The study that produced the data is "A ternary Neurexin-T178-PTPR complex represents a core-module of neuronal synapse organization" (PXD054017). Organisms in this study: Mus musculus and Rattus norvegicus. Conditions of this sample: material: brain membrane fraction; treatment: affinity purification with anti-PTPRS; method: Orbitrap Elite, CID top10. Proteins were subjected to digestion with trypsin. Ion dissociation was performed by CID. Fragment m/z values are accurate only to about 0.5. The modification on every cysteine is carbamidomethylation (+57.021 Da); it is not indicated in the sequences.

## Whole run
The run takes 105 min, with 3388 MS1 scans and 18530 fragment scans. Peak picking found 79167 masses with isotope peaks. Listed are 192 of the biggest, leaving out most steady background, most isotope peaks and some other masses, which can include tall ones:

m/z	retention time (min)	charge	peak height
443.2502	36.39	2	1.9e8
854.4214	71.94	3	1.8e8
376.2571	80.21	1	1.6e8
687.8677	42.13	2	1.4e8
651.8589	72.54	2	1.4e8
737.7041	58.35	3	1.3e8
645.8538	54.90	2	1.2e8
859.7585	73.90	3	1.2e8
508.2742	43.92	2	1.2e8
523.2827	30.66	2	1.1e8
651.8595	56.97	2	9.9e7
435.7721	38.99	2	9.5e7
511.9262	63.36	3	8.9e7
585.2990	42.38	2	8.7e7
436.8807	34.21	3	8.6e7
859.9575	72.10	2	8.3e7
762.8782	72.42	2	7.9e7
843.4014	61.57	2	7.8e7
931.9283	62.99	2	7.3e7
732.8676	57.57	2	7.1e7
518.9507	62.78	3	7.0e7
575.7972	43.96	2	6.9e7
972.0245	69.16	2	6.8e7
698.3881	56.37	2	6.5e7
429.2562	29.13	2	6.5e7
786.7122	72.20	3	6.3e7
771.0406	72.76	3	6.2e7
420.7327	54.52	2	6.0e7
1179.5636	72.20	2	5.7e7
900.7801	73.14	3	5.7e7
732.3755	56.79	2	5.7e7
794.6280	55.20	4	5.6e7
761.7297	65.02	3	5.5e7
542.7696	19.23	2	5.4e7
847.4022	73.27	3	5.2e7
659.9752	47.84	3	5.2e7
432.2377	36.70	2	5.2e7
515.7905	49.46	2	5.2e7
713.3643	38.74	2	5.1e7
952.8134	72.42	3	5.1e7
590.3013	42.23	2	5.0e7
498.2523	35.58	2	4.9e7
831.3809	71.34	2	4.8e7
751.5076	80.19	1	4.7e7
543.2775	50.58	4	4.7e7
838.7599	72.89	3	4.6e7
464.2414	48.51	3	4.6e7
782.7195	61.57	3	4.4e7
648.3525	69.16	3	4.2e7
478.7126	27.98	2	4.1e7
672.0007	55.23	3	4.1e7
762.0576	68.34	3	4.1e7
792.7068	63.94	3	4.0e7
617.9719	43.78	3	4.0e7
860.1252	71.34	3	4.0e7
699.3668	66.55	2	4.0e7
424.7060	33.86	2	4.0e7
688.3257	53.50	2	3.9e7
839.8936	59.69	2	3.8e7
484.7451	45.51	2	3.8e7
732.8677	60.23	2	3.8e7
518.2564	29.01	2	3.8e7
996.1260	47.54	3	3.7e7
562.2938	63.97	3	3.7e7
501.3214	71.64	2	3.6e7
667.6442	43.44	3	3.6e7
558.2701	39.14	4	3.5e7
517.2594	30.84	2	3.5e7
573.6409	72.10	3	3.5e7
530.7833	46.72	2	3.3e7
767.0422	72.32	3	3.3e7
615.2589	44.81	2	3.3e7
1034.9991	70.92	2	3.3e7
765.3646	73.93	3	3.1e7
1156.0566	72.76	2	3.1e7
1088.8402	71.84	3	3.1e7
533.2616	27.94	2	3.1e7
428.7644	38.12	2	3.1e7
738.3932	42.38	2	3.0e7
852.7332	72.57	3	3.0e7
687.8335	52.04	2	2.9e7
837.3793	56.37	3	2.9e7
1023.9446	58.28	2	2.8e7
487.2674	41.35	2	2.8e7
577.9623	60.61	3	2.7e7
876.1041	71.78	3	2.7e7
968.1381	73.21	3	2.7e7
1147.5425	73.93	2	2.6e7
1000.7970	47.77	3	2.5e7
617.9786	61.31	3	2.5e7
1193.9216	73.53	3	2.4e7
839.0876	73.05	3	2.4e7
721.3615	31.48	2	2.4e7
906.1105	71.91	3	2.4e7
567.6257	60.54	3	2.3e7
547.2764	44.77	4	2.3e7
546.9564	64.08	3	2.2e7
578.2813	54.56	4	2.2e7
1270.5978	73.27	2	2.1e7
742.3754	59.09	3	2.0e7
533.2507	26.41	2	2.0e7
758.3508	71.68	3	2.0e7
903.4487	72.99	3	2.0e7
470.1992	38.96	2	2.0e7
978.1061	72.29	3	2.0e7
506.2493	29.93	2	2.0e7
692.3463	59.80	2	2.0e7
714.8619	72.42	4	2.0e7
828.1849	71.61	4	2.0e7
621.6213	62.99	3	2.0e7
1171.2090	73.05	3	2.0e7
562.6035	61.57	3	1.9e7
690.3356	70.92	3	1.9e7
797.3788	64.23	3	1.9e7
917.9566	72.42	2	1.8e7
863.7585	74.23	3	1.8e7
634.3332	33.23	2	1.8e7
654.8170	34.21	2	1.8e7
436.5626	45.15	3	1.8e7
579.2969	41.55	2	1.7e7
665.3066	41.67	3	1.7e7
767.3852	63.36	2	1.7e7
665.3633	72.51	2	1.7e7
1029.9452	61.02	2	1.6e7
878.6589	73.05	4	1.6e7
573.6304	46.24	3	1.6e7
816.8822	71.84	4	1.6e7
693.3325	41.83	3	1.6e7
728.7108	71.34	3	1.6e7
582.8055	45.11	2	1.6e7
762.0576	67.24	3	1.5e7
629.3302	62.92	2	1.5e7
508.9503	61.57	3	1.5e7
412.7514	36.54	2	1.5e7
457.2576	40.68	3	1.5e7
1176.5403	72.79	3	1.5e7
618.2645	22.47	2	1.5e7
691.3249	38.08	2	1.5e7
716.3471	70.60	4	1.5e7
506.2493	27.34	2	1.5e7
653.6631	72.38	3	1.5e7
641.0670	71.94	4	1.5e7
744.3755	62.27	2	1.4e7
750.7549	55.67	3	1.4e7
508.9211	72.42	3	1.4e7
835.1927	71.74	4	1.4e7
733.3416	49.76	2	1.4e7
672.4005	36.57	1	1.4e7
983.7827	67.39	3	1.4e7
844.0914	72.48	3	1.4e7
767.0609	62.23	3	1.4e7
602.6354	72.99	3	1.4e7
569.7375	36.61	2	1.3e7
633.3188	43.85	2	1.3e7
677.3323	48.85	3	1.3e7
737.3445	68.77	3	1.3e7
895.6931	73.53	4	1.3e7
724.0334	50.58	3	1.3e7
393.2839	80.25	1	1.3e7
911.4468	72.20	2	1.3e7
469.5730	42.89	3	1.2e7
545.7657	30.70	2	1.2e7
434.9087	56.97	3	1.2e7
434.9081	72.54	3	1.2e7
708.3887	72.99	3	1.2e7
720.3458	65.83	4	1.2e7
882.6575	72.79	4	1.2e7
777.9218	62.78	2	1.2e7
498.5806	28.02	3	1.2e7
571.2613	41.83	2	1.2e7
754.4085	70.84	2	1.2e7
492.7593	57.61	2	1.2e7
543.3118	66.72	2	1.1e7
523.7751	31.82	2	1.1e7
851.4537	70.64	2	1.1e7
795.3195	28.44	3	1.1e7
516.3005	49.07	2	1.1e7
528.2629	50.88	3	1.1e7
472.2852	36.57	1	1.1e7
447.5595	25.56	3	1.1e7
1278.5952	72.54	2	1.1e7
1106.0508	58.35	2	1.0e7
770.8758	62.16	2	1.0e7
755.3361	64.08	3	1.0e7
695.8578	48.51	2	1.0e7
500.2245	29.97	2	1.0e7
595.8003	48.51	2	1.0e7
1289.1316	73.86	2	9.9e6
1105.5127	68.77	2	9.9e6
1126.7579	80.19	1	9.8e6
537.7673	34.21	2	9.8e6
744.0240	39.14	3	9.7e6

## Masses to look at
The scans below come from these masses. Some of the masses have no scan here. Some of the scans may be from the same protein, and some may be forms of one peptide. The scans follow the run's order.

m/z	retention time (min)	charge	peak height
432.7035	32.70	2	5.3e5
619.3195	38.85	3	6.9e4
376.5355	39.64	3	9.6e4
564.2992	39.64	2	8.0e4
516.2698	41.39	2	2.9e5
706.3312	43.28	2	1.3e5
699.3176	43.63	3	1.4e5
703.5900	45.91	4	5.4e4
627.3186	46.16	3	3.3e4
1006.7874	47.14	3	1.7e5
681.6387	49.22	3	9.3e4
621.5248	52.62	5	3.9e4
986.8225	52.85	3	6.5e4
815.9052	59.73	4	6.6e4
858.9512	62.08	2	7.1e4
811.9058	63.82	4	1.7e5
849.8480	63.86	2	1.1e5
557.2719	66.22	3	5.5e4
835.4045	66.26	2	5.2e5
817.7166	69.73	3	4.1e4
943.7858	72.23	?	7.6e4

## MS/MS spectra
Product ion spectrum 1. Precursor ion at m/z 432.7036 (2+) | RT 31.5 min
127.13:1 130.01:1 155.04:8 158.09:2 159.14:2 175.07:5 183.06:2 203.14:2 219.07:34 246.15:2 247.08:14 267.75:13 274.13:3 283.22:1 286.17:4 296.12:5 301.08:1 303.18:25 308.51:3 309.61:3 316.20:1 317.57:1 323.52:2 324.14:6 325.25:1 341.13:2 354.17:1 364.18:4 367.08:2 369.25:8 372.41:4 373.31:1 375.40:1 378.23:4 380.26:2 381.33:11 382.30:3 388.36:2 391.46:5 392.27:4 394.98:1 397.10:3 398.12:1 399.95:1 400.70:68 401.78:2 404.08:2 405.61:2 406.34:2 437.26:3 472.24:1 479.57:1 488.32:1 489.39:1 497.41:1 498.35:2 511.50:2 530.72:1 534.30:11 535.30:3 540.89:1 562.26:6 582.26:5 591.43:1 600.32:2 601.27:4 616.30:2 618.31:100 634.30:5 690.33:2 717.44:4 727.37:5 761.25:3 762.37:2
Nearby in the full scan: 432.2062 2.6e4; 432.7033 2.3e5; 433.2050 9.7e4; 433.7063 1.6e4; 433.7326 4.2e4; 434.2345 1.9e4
What each peak is: 175.07 y_1+ | 274.13 y_2+ | 219.07 b_2+ | 534.30 b_4+ | 690.33 b_6+ | 158.09 y_1-NH3+ | 535.30 b_4+ isotope
Sequence: MSWEGVR - 75%

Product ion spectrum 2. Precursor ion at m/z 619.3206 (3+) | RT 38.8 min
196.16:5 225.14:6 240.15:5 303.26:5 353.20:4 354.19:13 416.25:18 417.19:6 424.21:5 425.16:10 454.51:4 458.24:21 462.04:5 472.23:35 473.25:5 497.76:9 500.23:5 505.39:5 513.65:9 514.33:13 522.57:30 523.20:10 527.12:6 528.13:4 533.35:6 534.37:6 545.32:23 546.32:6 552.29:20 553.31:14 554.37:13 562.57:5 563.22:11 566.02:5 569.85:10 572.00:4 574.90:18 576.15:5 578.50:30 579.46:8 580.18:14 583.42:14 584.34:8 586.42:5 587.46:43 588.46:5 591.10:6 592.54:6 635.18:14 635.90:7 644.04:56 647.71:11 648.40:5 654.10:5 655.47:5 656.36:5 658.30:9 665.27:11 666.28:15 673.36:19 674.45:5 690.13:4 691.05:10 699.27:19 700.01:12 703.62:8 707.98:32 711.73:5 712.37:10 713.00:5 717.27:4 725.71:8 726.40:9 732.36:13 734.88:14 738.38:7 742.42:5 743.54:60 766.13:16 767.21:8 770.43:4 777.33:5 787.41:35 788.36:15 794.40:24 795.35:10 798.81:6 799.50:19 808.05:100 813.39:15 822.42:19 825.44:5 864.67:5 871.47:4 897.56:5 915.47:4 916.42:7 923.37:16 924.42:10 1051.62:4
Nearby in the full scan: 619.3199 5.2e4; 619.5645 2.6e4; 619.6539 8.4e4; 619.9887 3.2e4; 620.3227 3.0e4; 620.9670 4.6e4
What each peak is: 303.26 y_2+ | 416.25 y_3+ | 545.32 y_4+ | 673.36 y_5+ | 787.41 y_6+ | 915.47 y_7+ | 458.24 y_7++ | 523.20 y_8++ | 587.46 y_9++ | 644.04 y_10++ | 707.98 y_11++ | 472.23 y_11+++ | 743.54 y_12++ | 808.05 y_13++ | 864.67 y_14++ | 578.50 y_9-H2O++ | 225.14 b_2-NH3+ | 353.20 b_3-H2O+ | 354.19 b_3-NH3+ | 425.16 b_4-NH3+ | 552.29 b_5-H2O+ | 665.27 b_6-H2O+ | 666.28 b_6-NH3+ | 794.40 b_7-H2O+ | 583.42 b_10-H2O++ | 417.19 y_3+ isotope | 546.32 y_4+ isotope | 674.45 y_5+ isotope | 788.36 y_6+ isotope | 795.35 b_7-H2O+ isotope
Sequence: QLEAQLEEKNQELQR - 99%

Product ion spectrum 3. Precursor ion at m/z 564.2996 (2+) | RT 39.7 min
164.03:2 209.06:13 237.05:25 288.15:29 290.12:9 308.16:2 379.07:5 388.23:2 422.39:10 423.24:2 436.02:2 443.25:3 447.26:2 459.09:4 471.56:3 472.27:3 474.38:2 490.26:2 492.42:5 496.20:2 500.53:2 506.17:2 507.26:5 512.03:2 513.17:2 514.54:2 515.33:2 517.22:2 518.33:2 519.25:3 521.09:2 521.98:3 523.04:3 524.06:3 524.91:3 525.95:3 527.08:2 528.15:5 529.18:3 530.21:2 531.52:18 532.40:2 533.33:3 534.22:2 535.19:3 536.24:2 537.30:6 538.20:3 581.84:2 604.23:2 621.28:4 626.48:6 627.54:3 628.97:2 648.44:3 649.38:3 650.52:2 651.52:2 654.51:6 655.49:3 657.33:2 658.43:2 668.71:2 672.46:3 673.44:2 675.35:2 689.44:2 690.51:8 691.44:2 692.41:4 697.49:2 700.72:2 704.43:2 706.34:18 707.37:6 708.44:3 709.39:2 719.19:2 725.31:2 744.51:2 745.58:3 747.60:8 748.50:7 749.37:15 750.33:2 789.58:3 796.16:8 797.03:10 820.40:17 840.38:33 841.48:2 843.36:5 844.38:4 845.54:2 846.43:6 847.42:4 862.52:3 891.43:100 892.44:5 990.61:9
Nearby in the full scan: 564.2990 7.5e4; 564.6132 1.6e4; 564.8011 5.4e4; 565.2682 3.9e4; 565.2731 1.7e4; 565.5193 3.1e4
What each peak is: 288.15 y_2+ | 474.38 y_4+ | 621.28 y_5+ | 692.41 y_6+ | 749.37 y_7+ | 820.40 y_8+ | 891.43 y_9+ | 990.61 y_10+ | 237.05 b_2+ | 308.16 b_3+ | 507.26 b_6+ | 725.31 b_8+ | 840.38 b_9+ | 675.35 y_6-NH3+ | 290.12 b_3-H2O+ | 209.06 a_2+ | 750.33 y_7+ isotope | 841.48 b_9+ isotope | 892.44 y_9+ isotope
Sequence: HVAAGAFADLR - 99%

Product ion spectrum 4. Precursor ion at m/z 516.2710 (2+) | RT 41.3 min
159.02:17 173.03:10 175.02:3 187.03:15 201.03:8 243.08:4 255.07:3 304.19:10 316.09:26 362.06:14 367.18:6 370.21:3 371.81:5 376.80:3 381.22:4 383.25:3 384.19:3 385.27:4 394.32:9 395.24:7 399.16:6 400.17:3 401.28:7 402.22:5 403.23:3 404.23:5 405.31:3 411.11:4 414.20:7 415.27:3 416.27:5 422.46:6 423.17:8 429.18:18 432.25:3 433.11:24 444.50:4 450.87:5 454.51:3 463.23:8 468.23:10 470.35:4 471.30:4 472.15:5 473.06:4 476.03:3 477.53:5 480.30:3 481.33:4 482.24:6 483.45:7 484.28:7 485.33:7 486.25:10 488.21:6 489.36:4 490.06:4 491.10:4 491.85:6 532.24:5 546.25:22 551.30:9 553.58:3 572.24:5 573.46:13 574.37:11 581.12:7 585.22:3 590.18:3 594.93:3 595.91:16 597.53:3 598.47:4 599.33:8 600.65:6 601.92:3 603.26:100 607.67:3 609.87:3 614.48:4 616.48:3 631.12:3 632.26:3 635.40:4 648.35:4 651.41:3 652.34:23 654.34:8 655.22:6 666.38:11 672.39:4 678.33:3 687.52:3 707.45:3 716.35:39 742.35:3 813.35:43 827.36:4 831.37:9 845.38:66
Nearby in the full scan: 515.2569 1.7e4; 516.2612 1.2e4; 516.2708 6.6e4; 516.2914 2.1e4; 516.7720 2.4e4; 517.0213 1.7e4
What each peak is: 175.02 y_1+ | 304.19 y_2+ | 433.11 y_3+ | 546.25 y_4+ | 603.26 y_5+ | 716.35 y_6+ | 845.38 y_7+ | 187.03 b_2+ | 316.09 b_3+ | 429.18 b_4+ | 486.25 b_5+ | 599.33 b_6+ | 585.22 y_5-H2O+ | 827.36 y_7-H2O+ | 468.23 b_5-H2O+ | 159.02 a_2+
Sequence: SVELGLEER - 99%

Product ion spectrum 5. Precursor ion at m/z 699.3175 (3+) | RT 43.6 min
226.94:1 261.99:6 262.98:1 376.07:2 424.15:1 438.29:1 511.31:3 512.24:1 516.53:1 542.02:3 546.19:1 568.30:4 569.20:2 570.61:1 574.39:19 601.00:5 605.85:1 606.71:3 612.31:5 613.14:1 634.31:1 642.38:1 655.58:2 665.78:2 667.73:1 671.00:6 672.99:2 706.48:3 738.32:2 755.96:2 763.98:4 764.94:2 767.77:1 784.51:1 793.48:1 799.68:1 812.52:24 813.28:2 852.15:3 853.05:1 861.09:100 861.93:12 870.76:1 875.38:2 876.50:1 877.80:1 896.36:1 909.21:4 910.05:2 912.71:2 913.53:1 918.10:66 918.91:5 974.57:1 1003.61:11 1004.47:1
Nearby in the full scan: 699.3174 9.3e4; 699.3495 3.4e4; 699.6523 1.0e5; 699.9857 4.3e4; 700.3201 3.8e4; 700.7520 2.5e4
What each peak is: 671.00 y_13++ | 706.48 y_14++ | 763.98 y_15++ | 861.09 y_17++ | 574.39 y_17+++ | 918.10 y_18++ | 665.78 y_19+++ | 261.99 b_2+ | 376.07 b_3+ | 852.15 y_17-H2O++ | 812.52 b_15++ or y_16++
Sequence: TCNPPDAGPMVVHCSAGVGR(+14.02) - 30%

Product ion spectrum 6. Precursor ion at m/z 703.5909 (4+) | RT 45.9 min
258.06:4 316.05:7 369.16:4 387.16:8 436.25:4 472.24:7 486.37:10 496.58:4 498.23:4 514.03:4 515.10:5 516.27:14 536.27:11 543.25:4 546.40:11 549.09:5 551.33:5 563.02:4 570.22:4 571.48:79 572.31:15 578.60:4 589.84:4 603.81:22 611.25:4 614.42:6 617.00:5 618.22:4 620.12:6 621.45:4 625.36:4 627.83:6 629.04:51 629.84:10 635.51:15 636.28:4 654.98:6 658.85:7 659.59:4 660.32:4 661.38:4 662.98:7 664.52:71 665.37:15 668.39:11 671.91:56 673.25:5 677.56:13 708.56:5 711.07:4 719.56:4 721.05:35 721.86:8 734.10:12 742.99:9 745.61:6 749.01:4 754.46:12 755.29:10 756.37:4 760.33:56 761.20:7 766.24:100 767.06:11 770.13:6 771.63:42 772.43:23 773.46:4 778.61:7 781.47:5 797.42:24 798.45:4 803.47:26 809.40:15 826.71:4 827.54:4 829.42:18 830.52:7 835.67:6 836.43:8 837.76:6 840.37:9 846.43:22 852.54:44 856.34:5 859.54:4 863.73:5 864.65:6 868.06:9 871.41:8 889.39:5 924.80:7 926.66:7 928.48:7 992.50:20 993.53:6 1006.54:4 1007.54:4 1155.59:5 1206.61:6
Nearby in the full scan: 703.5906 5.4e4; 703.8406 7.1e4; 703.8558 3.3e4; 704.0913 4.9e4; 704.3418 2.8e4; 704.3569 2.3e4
What each peak is: 571.48 y_11++ | 629.04 y_12++ | 664.52 y_13++ | 721.05 y_14++ | 771.63 y_15++ | 671.91 y_20+++ | 766.24 y_23+++ | 809.40 y_24+++ | 852.54 y_25+++ | 258.06 b_3+ | 387.16 b_4+ | 516.27 b_5+ | 742.99 b_15++ | 369.16 b_4-H2O+ | 498.23 b_5-H2O+ | 677.56 b_14-H2O++ | 734.10 b_15-H2O++ or y_22+++
Sequence: SGLEEPGKDGDGQTLAN(+0.98)GLGPVGESNRR - 95%

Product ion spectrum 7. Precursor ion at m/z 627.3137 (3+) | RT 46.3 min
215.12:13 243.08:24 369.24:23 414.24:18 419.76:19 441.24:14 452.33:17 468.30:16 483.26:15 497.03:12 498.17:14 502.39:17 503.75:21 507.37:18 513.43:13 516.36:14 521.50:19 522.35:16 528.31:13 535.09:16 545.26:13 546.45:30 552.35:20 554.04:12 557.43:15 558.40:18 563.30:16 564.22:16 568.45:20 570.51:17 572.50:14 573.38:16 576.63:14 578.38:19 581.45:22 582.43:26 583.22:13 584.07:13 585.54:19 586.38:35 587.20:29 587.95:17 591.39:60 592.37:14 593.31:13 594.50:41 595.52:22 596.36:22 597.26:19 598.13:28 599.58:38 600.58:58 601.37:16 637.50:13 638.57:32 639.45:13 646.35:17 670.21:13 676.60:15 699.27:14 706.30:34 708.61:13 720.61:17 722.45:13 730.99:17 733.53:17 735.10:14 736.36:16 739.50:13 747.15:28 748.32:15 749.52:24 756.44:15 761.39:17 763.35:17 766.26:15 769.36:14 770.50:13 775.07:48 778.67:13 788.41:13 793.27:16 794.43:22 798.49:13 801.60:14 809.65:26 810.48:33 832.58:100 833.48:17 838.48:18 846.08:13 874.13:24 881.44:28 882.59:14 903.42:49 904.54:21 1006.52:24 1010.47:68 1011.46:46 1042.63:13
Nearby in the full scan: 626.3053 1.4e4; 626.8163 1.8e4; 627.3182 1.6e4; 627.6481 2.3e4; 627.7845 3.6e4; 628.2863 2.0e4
What each peak is: 369.24 y_3+ | 838.48 y_8+ | 591.39 y_12++ | 586.38 b_6+ | 699.27 b_7+ | 1042.63 b_11+ | 570.51 b_12++ | 756.44 b_16++
Sequence: MAQALALQAGSPEDGAPPR - 90%

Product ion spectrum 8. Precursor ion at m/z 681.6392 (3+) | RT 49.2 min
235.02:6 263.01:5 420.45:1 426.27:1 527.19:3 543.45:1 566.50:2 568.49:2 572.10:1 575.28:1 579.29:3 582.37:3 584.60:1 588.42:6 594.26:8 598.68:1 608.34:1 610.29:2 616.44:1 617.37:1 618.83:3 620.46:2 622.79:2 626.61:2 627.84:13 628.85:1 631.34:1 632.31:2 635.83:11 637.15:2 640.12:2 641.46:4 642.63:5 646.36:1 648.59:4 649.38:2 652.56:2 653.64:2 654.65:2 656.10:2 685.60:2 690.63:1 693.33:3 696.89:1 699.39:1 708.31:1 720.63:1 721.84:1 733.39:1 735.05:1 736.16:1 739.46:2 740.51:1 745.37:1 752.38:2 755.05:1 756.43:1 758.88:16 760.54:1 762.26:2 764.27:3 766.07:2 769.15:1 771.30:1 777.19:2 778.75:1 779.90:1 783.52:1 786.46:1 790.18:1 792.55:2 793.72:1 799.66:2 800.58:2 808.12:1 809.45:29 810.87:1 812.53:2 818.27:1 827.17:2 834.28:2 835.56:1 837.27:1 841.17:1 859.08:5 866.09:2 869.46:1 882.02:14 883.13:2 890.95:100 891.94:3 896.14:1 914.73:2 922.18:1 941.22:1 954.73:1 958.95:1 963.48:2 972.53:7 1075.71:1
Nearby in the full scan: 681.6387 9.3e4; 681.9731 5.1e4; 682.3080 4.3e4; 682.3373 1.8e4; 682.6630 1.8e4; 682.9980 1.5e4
What each peak is: 594.26 y_4+ | 635.83 y_10++ | 693.33 y_11++ | 758.88 y_12++ | 809.45 y_13++ | 890.95 y_14++ | 972.53 y_15++ | 263.01 b_2+ | 527.19 b_4+ | 618.83 b_10++ | 882.02 y_14-H2O++ | 235.02 a_2+
Sequence: VYYTMDPTQHVNNWM(+15.99)K - 85%; else VYYTM(+15.99)DPTQHVNNWMK - 15%
Positional isomers that this scan does not fully resolve.

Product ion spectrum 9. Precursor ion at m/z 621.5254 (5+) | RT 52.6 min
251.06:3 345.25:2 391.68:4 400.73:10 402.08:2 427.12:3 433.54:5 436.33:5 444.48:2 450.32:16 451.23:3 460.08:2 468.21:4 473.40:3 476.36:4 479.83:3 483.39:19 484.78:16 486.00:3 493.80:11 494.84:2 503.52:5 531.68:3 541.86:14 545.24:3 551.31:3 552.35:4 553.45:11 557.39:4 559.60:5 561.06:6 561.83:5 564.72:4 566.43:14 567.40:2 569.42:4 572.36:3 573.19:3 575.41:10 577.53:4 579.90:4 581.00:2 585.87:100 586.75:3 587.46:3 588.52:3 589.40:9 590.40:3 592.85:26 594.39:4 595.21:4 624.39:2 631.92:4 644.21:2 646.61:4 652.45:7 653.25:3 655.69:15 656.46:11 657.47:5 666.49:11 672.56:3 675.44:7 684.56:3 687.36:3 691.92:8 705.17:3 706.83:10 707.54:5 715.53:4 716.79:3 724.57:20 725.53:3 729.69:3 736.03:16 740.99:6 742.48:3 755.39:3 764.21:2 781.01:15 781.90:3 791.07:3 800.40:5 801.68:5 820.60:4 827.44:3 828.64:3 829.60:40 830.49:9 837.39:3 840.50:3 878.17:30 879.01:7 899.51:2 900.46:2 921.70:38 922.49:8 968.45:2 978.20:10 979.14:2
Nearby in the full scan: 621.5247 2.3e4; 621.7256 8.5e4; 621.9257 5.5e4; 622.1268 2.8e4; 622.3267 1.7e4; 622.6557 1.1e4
What each peak is: 468.21 y_4+ | 624.39 y_5+ | 541.86 y_9++ | 781.01 y_13++ | 829.60 y_14++ | 878.17 y_15++ | 585.87 y_15+++ | 921.70 y_16++ | 978.20 y_17++ | 706.83 y_18+++ | 736.03 y_19+++ | 800.40 b_8+ | 400.73 b_8++ | 899.51 b_9+ | 493.80 b_10++ | 575.41 b_11++ | 553.45 y_14+++ or b_16+++
Sequence: SGPVHHGQVSYISPPIHLDSELERPPVR - 99%

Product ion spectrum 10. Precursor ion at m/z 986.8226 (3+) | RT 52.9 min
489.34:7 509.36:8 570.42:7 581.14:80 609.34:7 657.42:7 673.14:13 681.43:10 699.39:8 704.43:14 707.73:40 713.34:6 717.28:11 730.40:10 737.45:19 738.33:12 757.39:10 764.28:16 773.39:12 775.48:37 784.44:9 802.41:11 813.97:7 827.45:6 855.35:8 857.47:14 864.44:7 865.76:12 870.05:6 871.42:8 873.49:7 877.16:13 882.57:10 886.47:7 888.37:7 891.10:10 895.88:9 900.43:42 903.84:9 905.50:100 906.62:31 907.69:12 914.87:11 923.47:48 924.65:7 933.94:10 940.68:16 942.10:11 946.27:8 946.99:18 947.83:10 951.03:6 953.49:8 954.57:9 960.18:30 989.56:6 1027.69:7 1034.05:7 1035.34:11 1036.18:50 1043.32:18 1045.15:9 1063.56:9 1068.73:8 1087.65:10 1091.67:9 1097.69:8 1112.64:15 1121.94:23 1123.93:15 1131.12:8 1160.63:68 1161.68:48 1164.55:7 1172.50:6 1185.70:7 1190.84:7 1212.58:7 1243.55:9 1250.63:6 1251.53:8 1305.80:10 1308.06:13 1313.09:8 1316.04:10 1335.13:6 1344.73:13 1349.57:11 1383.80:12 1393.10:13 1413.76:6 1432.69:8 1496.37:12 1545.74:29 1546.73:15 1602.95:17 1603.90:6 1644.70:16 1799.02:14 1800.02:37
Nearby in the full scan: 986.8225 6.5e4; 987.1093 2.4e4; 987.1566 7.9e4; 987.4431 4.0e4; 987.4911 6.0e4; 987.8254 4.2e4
What each peak is: 737.45 y_7+ | 905.50 y_9+ | 1063.56 y_11+ | 1160.63 y_12+ | 581.14 y_12++ | 1413.76 y_15+ | 707.73 y_15++ | 713.34 b_8+ | 873.49 b_9+ | 1432.69 b_15+ | 1545.74 b_16+ | 773.39 b_16++ | 1799.02 b_19+ | 900.43 b_19++ | 1027.69 b_22++ | 888.37 y_9-NH3+ | 509.36 b_6-H2O+ | 855.35 b_9-H2O+ | 1172.50 b_12-NH3+ | 891.10 b_19-H2O++ | 1335.13 b_29-H2O++ | 1383.80 b_30-H2O++ | 764.28 y_16++ or b_16-H2O++ | 738.33 y_7+ isotope | 906.62 y_9+ isotope | 1161.68 y_12+ isotope | 1546.73 b_16+ isotope
Sequence: ATAPVSSVCSQTN(+0.98)GALGPVPSAPAPEPAAPR - 65%; else ATAPVSSVCSQ(+0.98)TNGALGPVPSAPAPEPAAPR - 25%
Positional isomers that this scan does not fully resolve.

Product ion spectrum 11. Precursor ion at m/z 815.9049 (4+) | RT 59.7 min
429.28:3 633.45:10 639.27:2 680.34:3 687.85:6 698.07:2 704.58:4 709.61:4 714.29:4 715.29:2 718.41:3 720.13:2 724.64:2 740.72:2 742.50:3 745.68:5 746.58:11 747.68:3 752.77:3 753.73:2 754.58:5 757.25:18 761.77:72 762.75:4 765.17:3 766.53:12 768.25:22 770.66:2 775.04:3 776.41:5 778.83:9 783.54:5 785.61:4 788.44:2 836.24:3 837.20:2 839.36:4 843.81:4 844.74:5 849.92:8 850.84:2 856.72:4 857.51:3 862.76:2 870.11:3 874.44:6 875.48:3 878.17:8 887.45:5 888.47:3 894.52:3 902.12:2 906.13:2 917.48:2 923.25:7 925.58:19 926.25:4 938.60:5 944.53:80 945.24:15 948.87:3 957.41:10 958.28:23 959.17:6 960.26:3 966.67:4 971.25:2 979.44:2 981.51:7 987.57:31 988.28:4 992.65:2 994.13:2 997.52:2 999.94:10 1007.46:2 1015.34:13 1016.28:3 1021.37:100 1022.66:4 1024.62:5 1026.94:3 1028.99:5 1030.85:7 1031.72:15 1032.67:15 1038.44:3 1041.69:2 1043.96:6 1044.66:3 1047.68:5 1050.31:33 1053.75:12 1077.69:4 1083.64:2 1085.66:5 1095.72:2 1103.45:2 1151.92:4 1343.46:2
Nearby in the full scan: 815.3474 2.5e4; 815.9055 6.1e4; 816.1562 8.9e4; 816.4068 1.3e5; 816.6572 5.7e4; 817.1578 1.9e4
What each peak is: 633.45 y_6+ | 746.58 y_7+ | 987.57 y_9+ | 957.41 y_18++ | 768.25 y_21+++ | 925.58 y_25+++ | 944.53 y_26+++ | 1050.31 y_29+++ | 1015.34 b_18++ | 747.68 y_7+ isotope
Sequence: LSTEGNLEDLKFPENM(+15.99)GHGSTIQLSANTLK - 99%

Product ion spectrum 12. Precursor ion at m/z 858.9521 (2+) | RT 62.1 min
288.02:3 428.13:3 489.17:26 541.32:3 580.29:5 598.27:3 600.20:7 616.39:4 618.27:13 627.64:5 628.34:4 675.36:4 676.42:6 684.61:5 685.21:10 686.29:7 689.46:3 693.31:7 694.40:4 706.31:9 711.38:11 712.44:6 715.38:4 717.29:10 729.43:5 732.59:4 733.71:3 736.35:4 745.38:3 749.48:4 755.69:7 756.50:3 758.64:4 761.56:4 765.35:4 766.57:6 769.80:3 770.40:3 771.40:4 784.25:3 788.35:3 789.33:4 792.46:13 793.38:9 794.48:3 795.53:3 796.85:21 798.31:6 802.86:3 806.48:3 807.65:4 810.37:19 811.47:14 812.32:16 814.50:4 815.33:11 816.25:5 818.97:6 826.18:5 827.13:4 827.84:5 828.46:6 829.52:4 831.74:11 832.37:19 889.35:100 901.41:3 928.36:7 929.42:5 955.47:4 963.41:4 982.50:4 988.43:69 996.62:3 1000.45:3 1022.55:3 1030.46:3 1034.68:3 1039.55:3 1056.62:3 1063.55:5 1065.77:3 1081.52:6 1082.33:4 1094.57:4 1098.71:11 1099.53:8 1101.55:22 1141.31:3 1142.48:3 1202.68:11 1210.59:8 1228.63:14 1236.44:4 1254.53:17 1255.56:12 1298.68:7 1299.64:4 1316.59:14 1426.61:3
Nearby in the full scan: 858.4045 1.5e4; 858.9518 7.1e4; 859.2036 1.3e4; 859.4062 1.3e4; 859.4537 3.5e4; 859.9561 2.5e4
What each peak is: 489.17 y_5+ | 618.27 y_6+ | 717.29 y_7+ | 832.37 y_8+ | 889.35 y_9+ | 988.43 y_10+ | 1101.55 y_11+ | 1202.68 y_12+ | 1316.59 y_13+ | 288.02 b_3+ | 616.39 b_6+ | 729.43 b_7+ | 828.46 b_8+ | 1000.45 b_10+ | 1228.63 b_12+ | 1426.61 b_14+ | 600.20 y_6-H2O+ | 1298.68 y_13-H2O+ | 706.31 y_14-H2O++ | 598.27 b_6-H2O+ | 711.38 b_7-H2O+ | 810.37 b_8-H2O+ | 982.50 b_10-H2O+ | 1081.52 b_11-H2O+ | 1210.59 b_12-H2O+ | 815.33 y_8-NH3+ or y_16++ | 1082.33 b_11-H2O+ isotope
Sequence: STVINTLVGDVEPTSGK - 99%

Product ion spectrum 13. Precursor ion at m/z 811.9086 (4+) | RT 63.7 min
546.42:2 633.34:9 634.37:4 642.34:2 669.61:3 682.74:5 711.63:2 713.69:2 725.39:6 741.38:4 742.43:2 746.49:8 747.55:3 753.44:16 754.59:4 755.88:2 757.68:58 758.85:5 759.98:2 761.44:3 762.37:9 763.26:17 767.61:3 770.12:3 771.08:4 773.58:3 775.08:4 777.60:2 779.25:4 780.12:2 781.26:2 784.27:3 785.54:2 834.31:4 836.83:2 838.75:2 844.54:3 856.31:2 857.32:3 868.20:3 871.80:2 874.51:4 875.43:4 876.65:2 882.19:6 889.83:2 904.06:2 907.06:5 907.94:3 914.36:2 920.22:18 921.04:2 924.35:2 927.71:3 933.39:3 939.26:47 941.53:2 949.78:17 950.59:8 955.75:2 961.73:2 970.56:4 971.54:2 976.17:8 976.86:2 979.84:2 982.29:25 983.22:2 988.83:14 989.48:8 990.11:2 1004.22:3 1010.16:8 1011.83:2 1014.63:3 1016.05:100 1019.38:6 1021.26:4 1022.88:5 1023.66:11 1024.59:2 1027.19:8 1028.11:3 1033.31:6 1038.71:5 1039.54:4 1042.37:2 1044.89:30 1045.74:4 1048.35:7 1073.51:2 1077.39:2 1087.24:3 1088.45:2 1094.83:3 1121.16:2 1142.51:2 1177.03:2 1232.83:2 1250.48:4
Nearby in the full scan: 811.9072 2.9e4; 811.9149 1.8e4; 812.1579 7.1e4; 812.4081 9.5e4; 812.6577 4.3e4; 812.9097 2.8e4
Against scan 11, this peptide measures about 15.99 Da lighter. Recurring here: that scan's y_6+ and y_7+. Moved by the same mass, divided by the ion's charge: scan 11's y_18++ to 949.78, y_25+++ to 920.22, y_26+++ to 939.26, y_29+++ to 1044.89.
What each peak is: 546.42 y_5+ | 633.34 y_6+ | 746.49 y_7+ | 874.51 y_8+ | 949.78 y_18++ | 920.22 y_25+++ | 939.26 y_26+++ | 1044.89 y_29+++ | 753.44 b_21+++ | 634.37 y_6+ isotope | 747.55 y_7+ isotope
Sequence: LSTEGNLEDLKFPENMGHGSTIQLSANTLK - 99%

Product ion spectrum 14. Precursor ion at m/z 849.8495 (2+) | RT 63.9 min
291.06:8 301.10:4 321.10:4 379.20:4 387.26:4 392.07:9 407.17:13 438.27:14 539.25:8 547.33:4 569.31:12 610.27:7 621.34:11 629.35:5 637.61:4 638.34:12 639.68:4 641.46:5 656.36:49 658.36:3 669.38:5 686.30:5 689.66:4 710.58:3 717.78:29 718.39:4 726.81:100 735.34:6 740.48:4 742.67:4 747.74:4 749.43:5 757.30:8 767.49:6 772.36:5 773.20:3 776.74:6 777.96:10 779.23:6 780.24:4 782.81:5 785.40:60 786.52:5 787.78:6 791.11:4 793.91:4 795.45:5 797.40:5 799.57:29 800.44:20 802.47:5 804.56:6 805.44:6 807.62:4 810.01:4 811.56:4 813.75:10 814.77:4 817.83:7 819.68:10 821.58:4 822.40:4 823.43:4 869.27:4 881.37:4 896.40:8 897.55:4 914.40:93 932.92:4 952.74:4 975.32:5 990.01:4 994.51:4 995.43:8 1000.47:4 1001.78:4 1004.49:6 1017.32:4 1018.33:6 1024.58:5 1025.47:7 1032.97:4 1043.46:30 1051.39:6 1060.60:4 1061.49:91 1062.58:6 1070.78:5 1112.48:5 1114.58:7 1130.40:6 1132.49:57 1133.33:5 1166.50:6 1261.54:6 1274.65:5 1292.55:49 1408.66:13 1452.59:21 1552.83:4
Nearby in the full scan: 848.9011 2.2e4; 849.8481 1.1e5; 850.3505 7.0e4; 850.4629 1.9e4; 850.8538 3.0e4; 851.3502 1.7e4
What each peak is: 291.06 y_3+ | 438.27 y_4+ | 569.31 y_5+ | 656.36 y_6+ | 785.40 y_7+ | 914.40 y_8+ | 1061.49 y_9+ | 1132.49 y_10+ | 1292.55 y_11+ | 1452.59 y_12+ | 726.81 y_12++ | 407.17 b_3+ | 1043.46 b_8+ | 1130.40 b_9+ | 1261.54 b_10+ | 1408.66 b_11+ | 1114.58 y_10-H2O+ | 1274.65 y_11-H2O+ | 717.78 y_12-H2O++ | 1025.47 b_8-H2O+ | 1112.48 b_9-H2O+ | 379.20 a_3+ | 539.25 a_4+ | 610.27 a_5+ | 757.30 a_6+ | 638.34 b_5+ or y_6-H2O+ | 896.40 b_7-H2O+ or y_8-H2O+ | 786.52 y_7+ isotope | 1062.58 y_9+ isotope | 1133.33 y_10+ isotope
Sequence: VFCCAFEESMFGSK - 99%

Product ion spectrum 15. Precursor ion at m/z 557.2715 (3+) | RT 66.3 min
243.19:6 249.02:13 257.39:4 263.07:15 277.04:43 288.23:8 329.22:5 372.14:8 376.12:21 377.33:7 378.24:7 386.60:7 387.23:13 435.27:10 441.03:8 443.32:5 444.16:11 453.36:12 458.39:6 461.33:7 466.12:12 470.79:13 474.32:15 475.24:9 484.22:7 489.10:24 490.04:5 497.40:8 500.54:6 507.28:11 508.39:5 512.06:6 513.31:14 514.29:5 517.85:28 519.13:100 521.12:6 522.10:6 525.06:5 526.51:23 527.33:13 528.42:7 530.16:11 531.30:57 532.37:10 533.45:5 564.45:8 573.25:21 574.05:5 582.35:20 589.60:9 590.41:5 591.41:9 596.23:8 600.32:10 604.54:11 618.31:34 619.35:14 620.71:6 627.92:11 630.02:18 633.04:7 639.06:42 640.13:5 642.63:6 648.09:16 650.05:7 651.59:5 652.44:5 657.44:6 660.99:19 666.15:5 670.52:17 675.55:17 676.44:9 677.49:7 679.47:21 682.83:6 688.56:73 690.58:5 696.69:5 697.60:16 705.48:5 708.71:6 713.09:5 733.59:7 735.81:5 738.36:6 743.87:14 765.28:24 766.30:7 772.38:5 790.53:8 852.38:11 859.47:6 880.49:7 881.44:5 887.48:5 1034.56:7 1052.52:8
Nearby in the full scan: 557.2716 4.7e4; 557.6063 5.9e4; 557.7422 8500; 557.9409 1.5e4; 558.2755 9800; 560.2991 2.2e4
What each peak is: 288.23 y_2+ | 387.23 y_3+ | 474.32 y_4+ | 531.30 y_5+ | 453.36 y_9++ | 591.41 y_11++ | 648.09 y_12++ | 697.60 y_13++ | 277.04 b_2+ | 376.12 b_3+ | 765.28 b_6+ | 880.49 b_7+ | 513.31 y_5-H2O+ | 582.35 y_11-H2O++ | 249.02 a_2+ | 489.10 b_4+ or b_8-H2O++ | 517.85 b_9-H2O++ or y_10-H2O++ | 600.32 y_6-H2O+ or b_5-H2O+ | 618.31 y_6+ or b_5+ | 532.37 y_5+ isotope | 766.30 b_6+ isotope | 881.44 b_7+ isotope
Sequence: FEVIEFDDGSGSVLR - 99%

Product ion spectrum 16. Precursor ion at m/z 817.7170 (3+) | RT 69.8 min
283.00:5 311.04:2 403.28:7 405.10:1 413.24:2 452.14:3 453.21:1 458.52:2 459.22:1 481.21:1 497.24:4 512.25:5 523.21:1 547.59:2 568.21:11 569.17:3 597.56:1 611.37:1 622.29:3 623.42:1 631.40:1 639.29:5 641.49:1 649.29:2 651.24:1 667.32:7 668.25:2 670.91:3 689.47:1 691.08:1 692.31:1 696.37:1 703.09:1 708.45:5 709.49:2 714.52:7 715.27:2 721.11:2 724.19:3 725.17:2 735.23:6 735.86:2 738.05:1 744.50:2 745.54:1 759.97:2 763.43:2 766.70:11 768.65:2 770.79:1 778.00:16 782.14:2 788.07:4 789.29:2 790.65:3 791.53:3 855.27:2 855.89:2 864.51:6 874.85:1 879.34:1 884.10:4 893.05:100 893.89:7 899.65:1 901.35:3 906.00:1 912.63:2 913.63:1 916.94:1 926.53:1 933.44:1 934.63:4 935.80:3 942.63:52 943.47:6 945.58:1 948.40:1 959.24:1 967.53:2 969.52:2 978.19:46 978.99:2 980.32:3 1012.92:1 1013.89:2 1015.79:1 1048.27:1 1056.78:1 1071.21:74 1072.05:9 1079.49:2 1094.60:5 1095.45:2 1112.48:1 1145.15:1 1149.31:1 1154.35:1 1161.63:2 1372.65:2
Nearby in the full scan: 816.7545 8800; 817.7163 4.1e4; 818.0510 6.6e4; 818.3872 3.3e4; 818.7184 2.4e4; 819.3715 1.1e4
What each peak is: 512.25 y_4+ | 708.45 y_6+ | 403.28 y_7++ | 934.63 y_8+ | 1094.60 y_9+ | 735.23 y_12++ | 864.51 y_14++ | 893.05 y_15++ | 942.63 y_16++ | 978.19 y_17++ | 1071.21 y_18++ | 714.52 y_18+++ | 311.04 b_2+ | 497.24 b_3+ | 568.21 b_4+ | 667.32 b_5+ | 724.19 b_6+ | 884.10 y_15-H2O++ | 639.29 a_5+ | 569.17 b_4+ isotope | 668.25 b_5+ isotope | 709.49 y_6+ isotope | 725.17 b_6+ isotope | 1095.45 y_9+ isotope
Sequence: YFWAVGEEEFVCEPPVVTHR - 99%

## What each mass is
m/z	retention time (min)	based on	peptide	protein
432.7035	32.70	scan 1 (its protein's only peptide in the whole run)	MSWEGVR (uncertain)	Hars2, if the peptide is right (rests on one peptide)
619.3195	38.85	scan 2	QLEAQLEEKNQELQR	Ppfia3
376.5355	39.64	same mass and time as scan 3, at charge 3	HVAAGAFADLR	Lrfn3
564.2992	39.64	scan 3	HVAAGAFADLR	Lrfn3
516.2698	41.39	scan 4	SVELGLEER	Adcy5
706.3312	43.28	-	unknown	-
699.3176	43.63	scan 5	TCNPPDAGPMVVHCSAGVGR(+14.02) (only a guess)	Ptprd, if the peptide is right
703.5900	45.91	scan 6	SGLEEPGKDGDGQTLAN(+0.98)GLGPVGESNRR	Ppfia3
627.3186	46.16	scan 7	MAQALALQAGSPEDGAPPR	Ppfia3
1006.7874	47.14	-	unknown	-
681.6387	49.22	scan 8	VYYTMDPTQHVNNWM(+15.99)K (site uncertain)	Ptprd
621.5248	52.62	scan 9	SGPVHHGQVSYISPPIHLDSELERPPVR	Adgrl3
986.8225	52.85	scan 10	ATAPVSSVCSQTN(+0.98)GALGPVPSAPAPEPAAPR (site uncertain)	Lrfn3
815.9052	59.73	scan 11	LSTEGNLEDLKFPENM(+15.99)GHGSTIQLSANTLK	Adgrl3
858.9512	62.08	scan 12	STVINTLVGDVEPTSGK	Abca5
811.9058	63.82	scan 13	LSTEGNLEDLKFPENMGHGSTIQLSANTLK	Adgrl3
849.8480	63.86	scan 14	VFCCAFEESMFGSK	Gabbr2
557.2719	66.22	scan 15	FEVIEFDDGSGSVLR	Ptprd
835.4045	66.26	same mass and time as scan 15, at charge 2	FEVIEFDDGSGSVLR	Ptprd
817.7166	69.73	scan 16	YFWAVGEEEFVCEPPVVTHR	Lrfn3
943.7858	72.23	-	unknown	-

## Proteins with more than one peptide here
- Scans 2, 6 and 7: 3 peptides of Liprin-alpha-3 (Ppfia3, P60469, Mus musculus). These scans cover residues 207-234, 401-415 and 727-745 of its 1194 residues.
- Scans 3, 10 and 16: 3 peptides of Leucine-rich repeat and fibronectin type-III domain-containing protein 3 (Lrfn3, Q8BLY3, Mus musculus). These scans cover residues 97-107, 282-301 and 575-605 of its 626 residues.
- Scans 8 and 15: 2 peptides of Receptor-type tyrosine-protein phosphatase delta (Ptprd, Q64487, Mus musculus). These scans cover residues 69-83 and 453-468 of its 1912 residues. Scan 5 may belong here too.
- Scans 9, 11 and 13: 2 peptides of Adhesion G protein-coupled receptor L3 (Adgrl3, Q80TS3, Mus musculus). These scans cover residues 466-493 and 772-801 of its 1537 residues.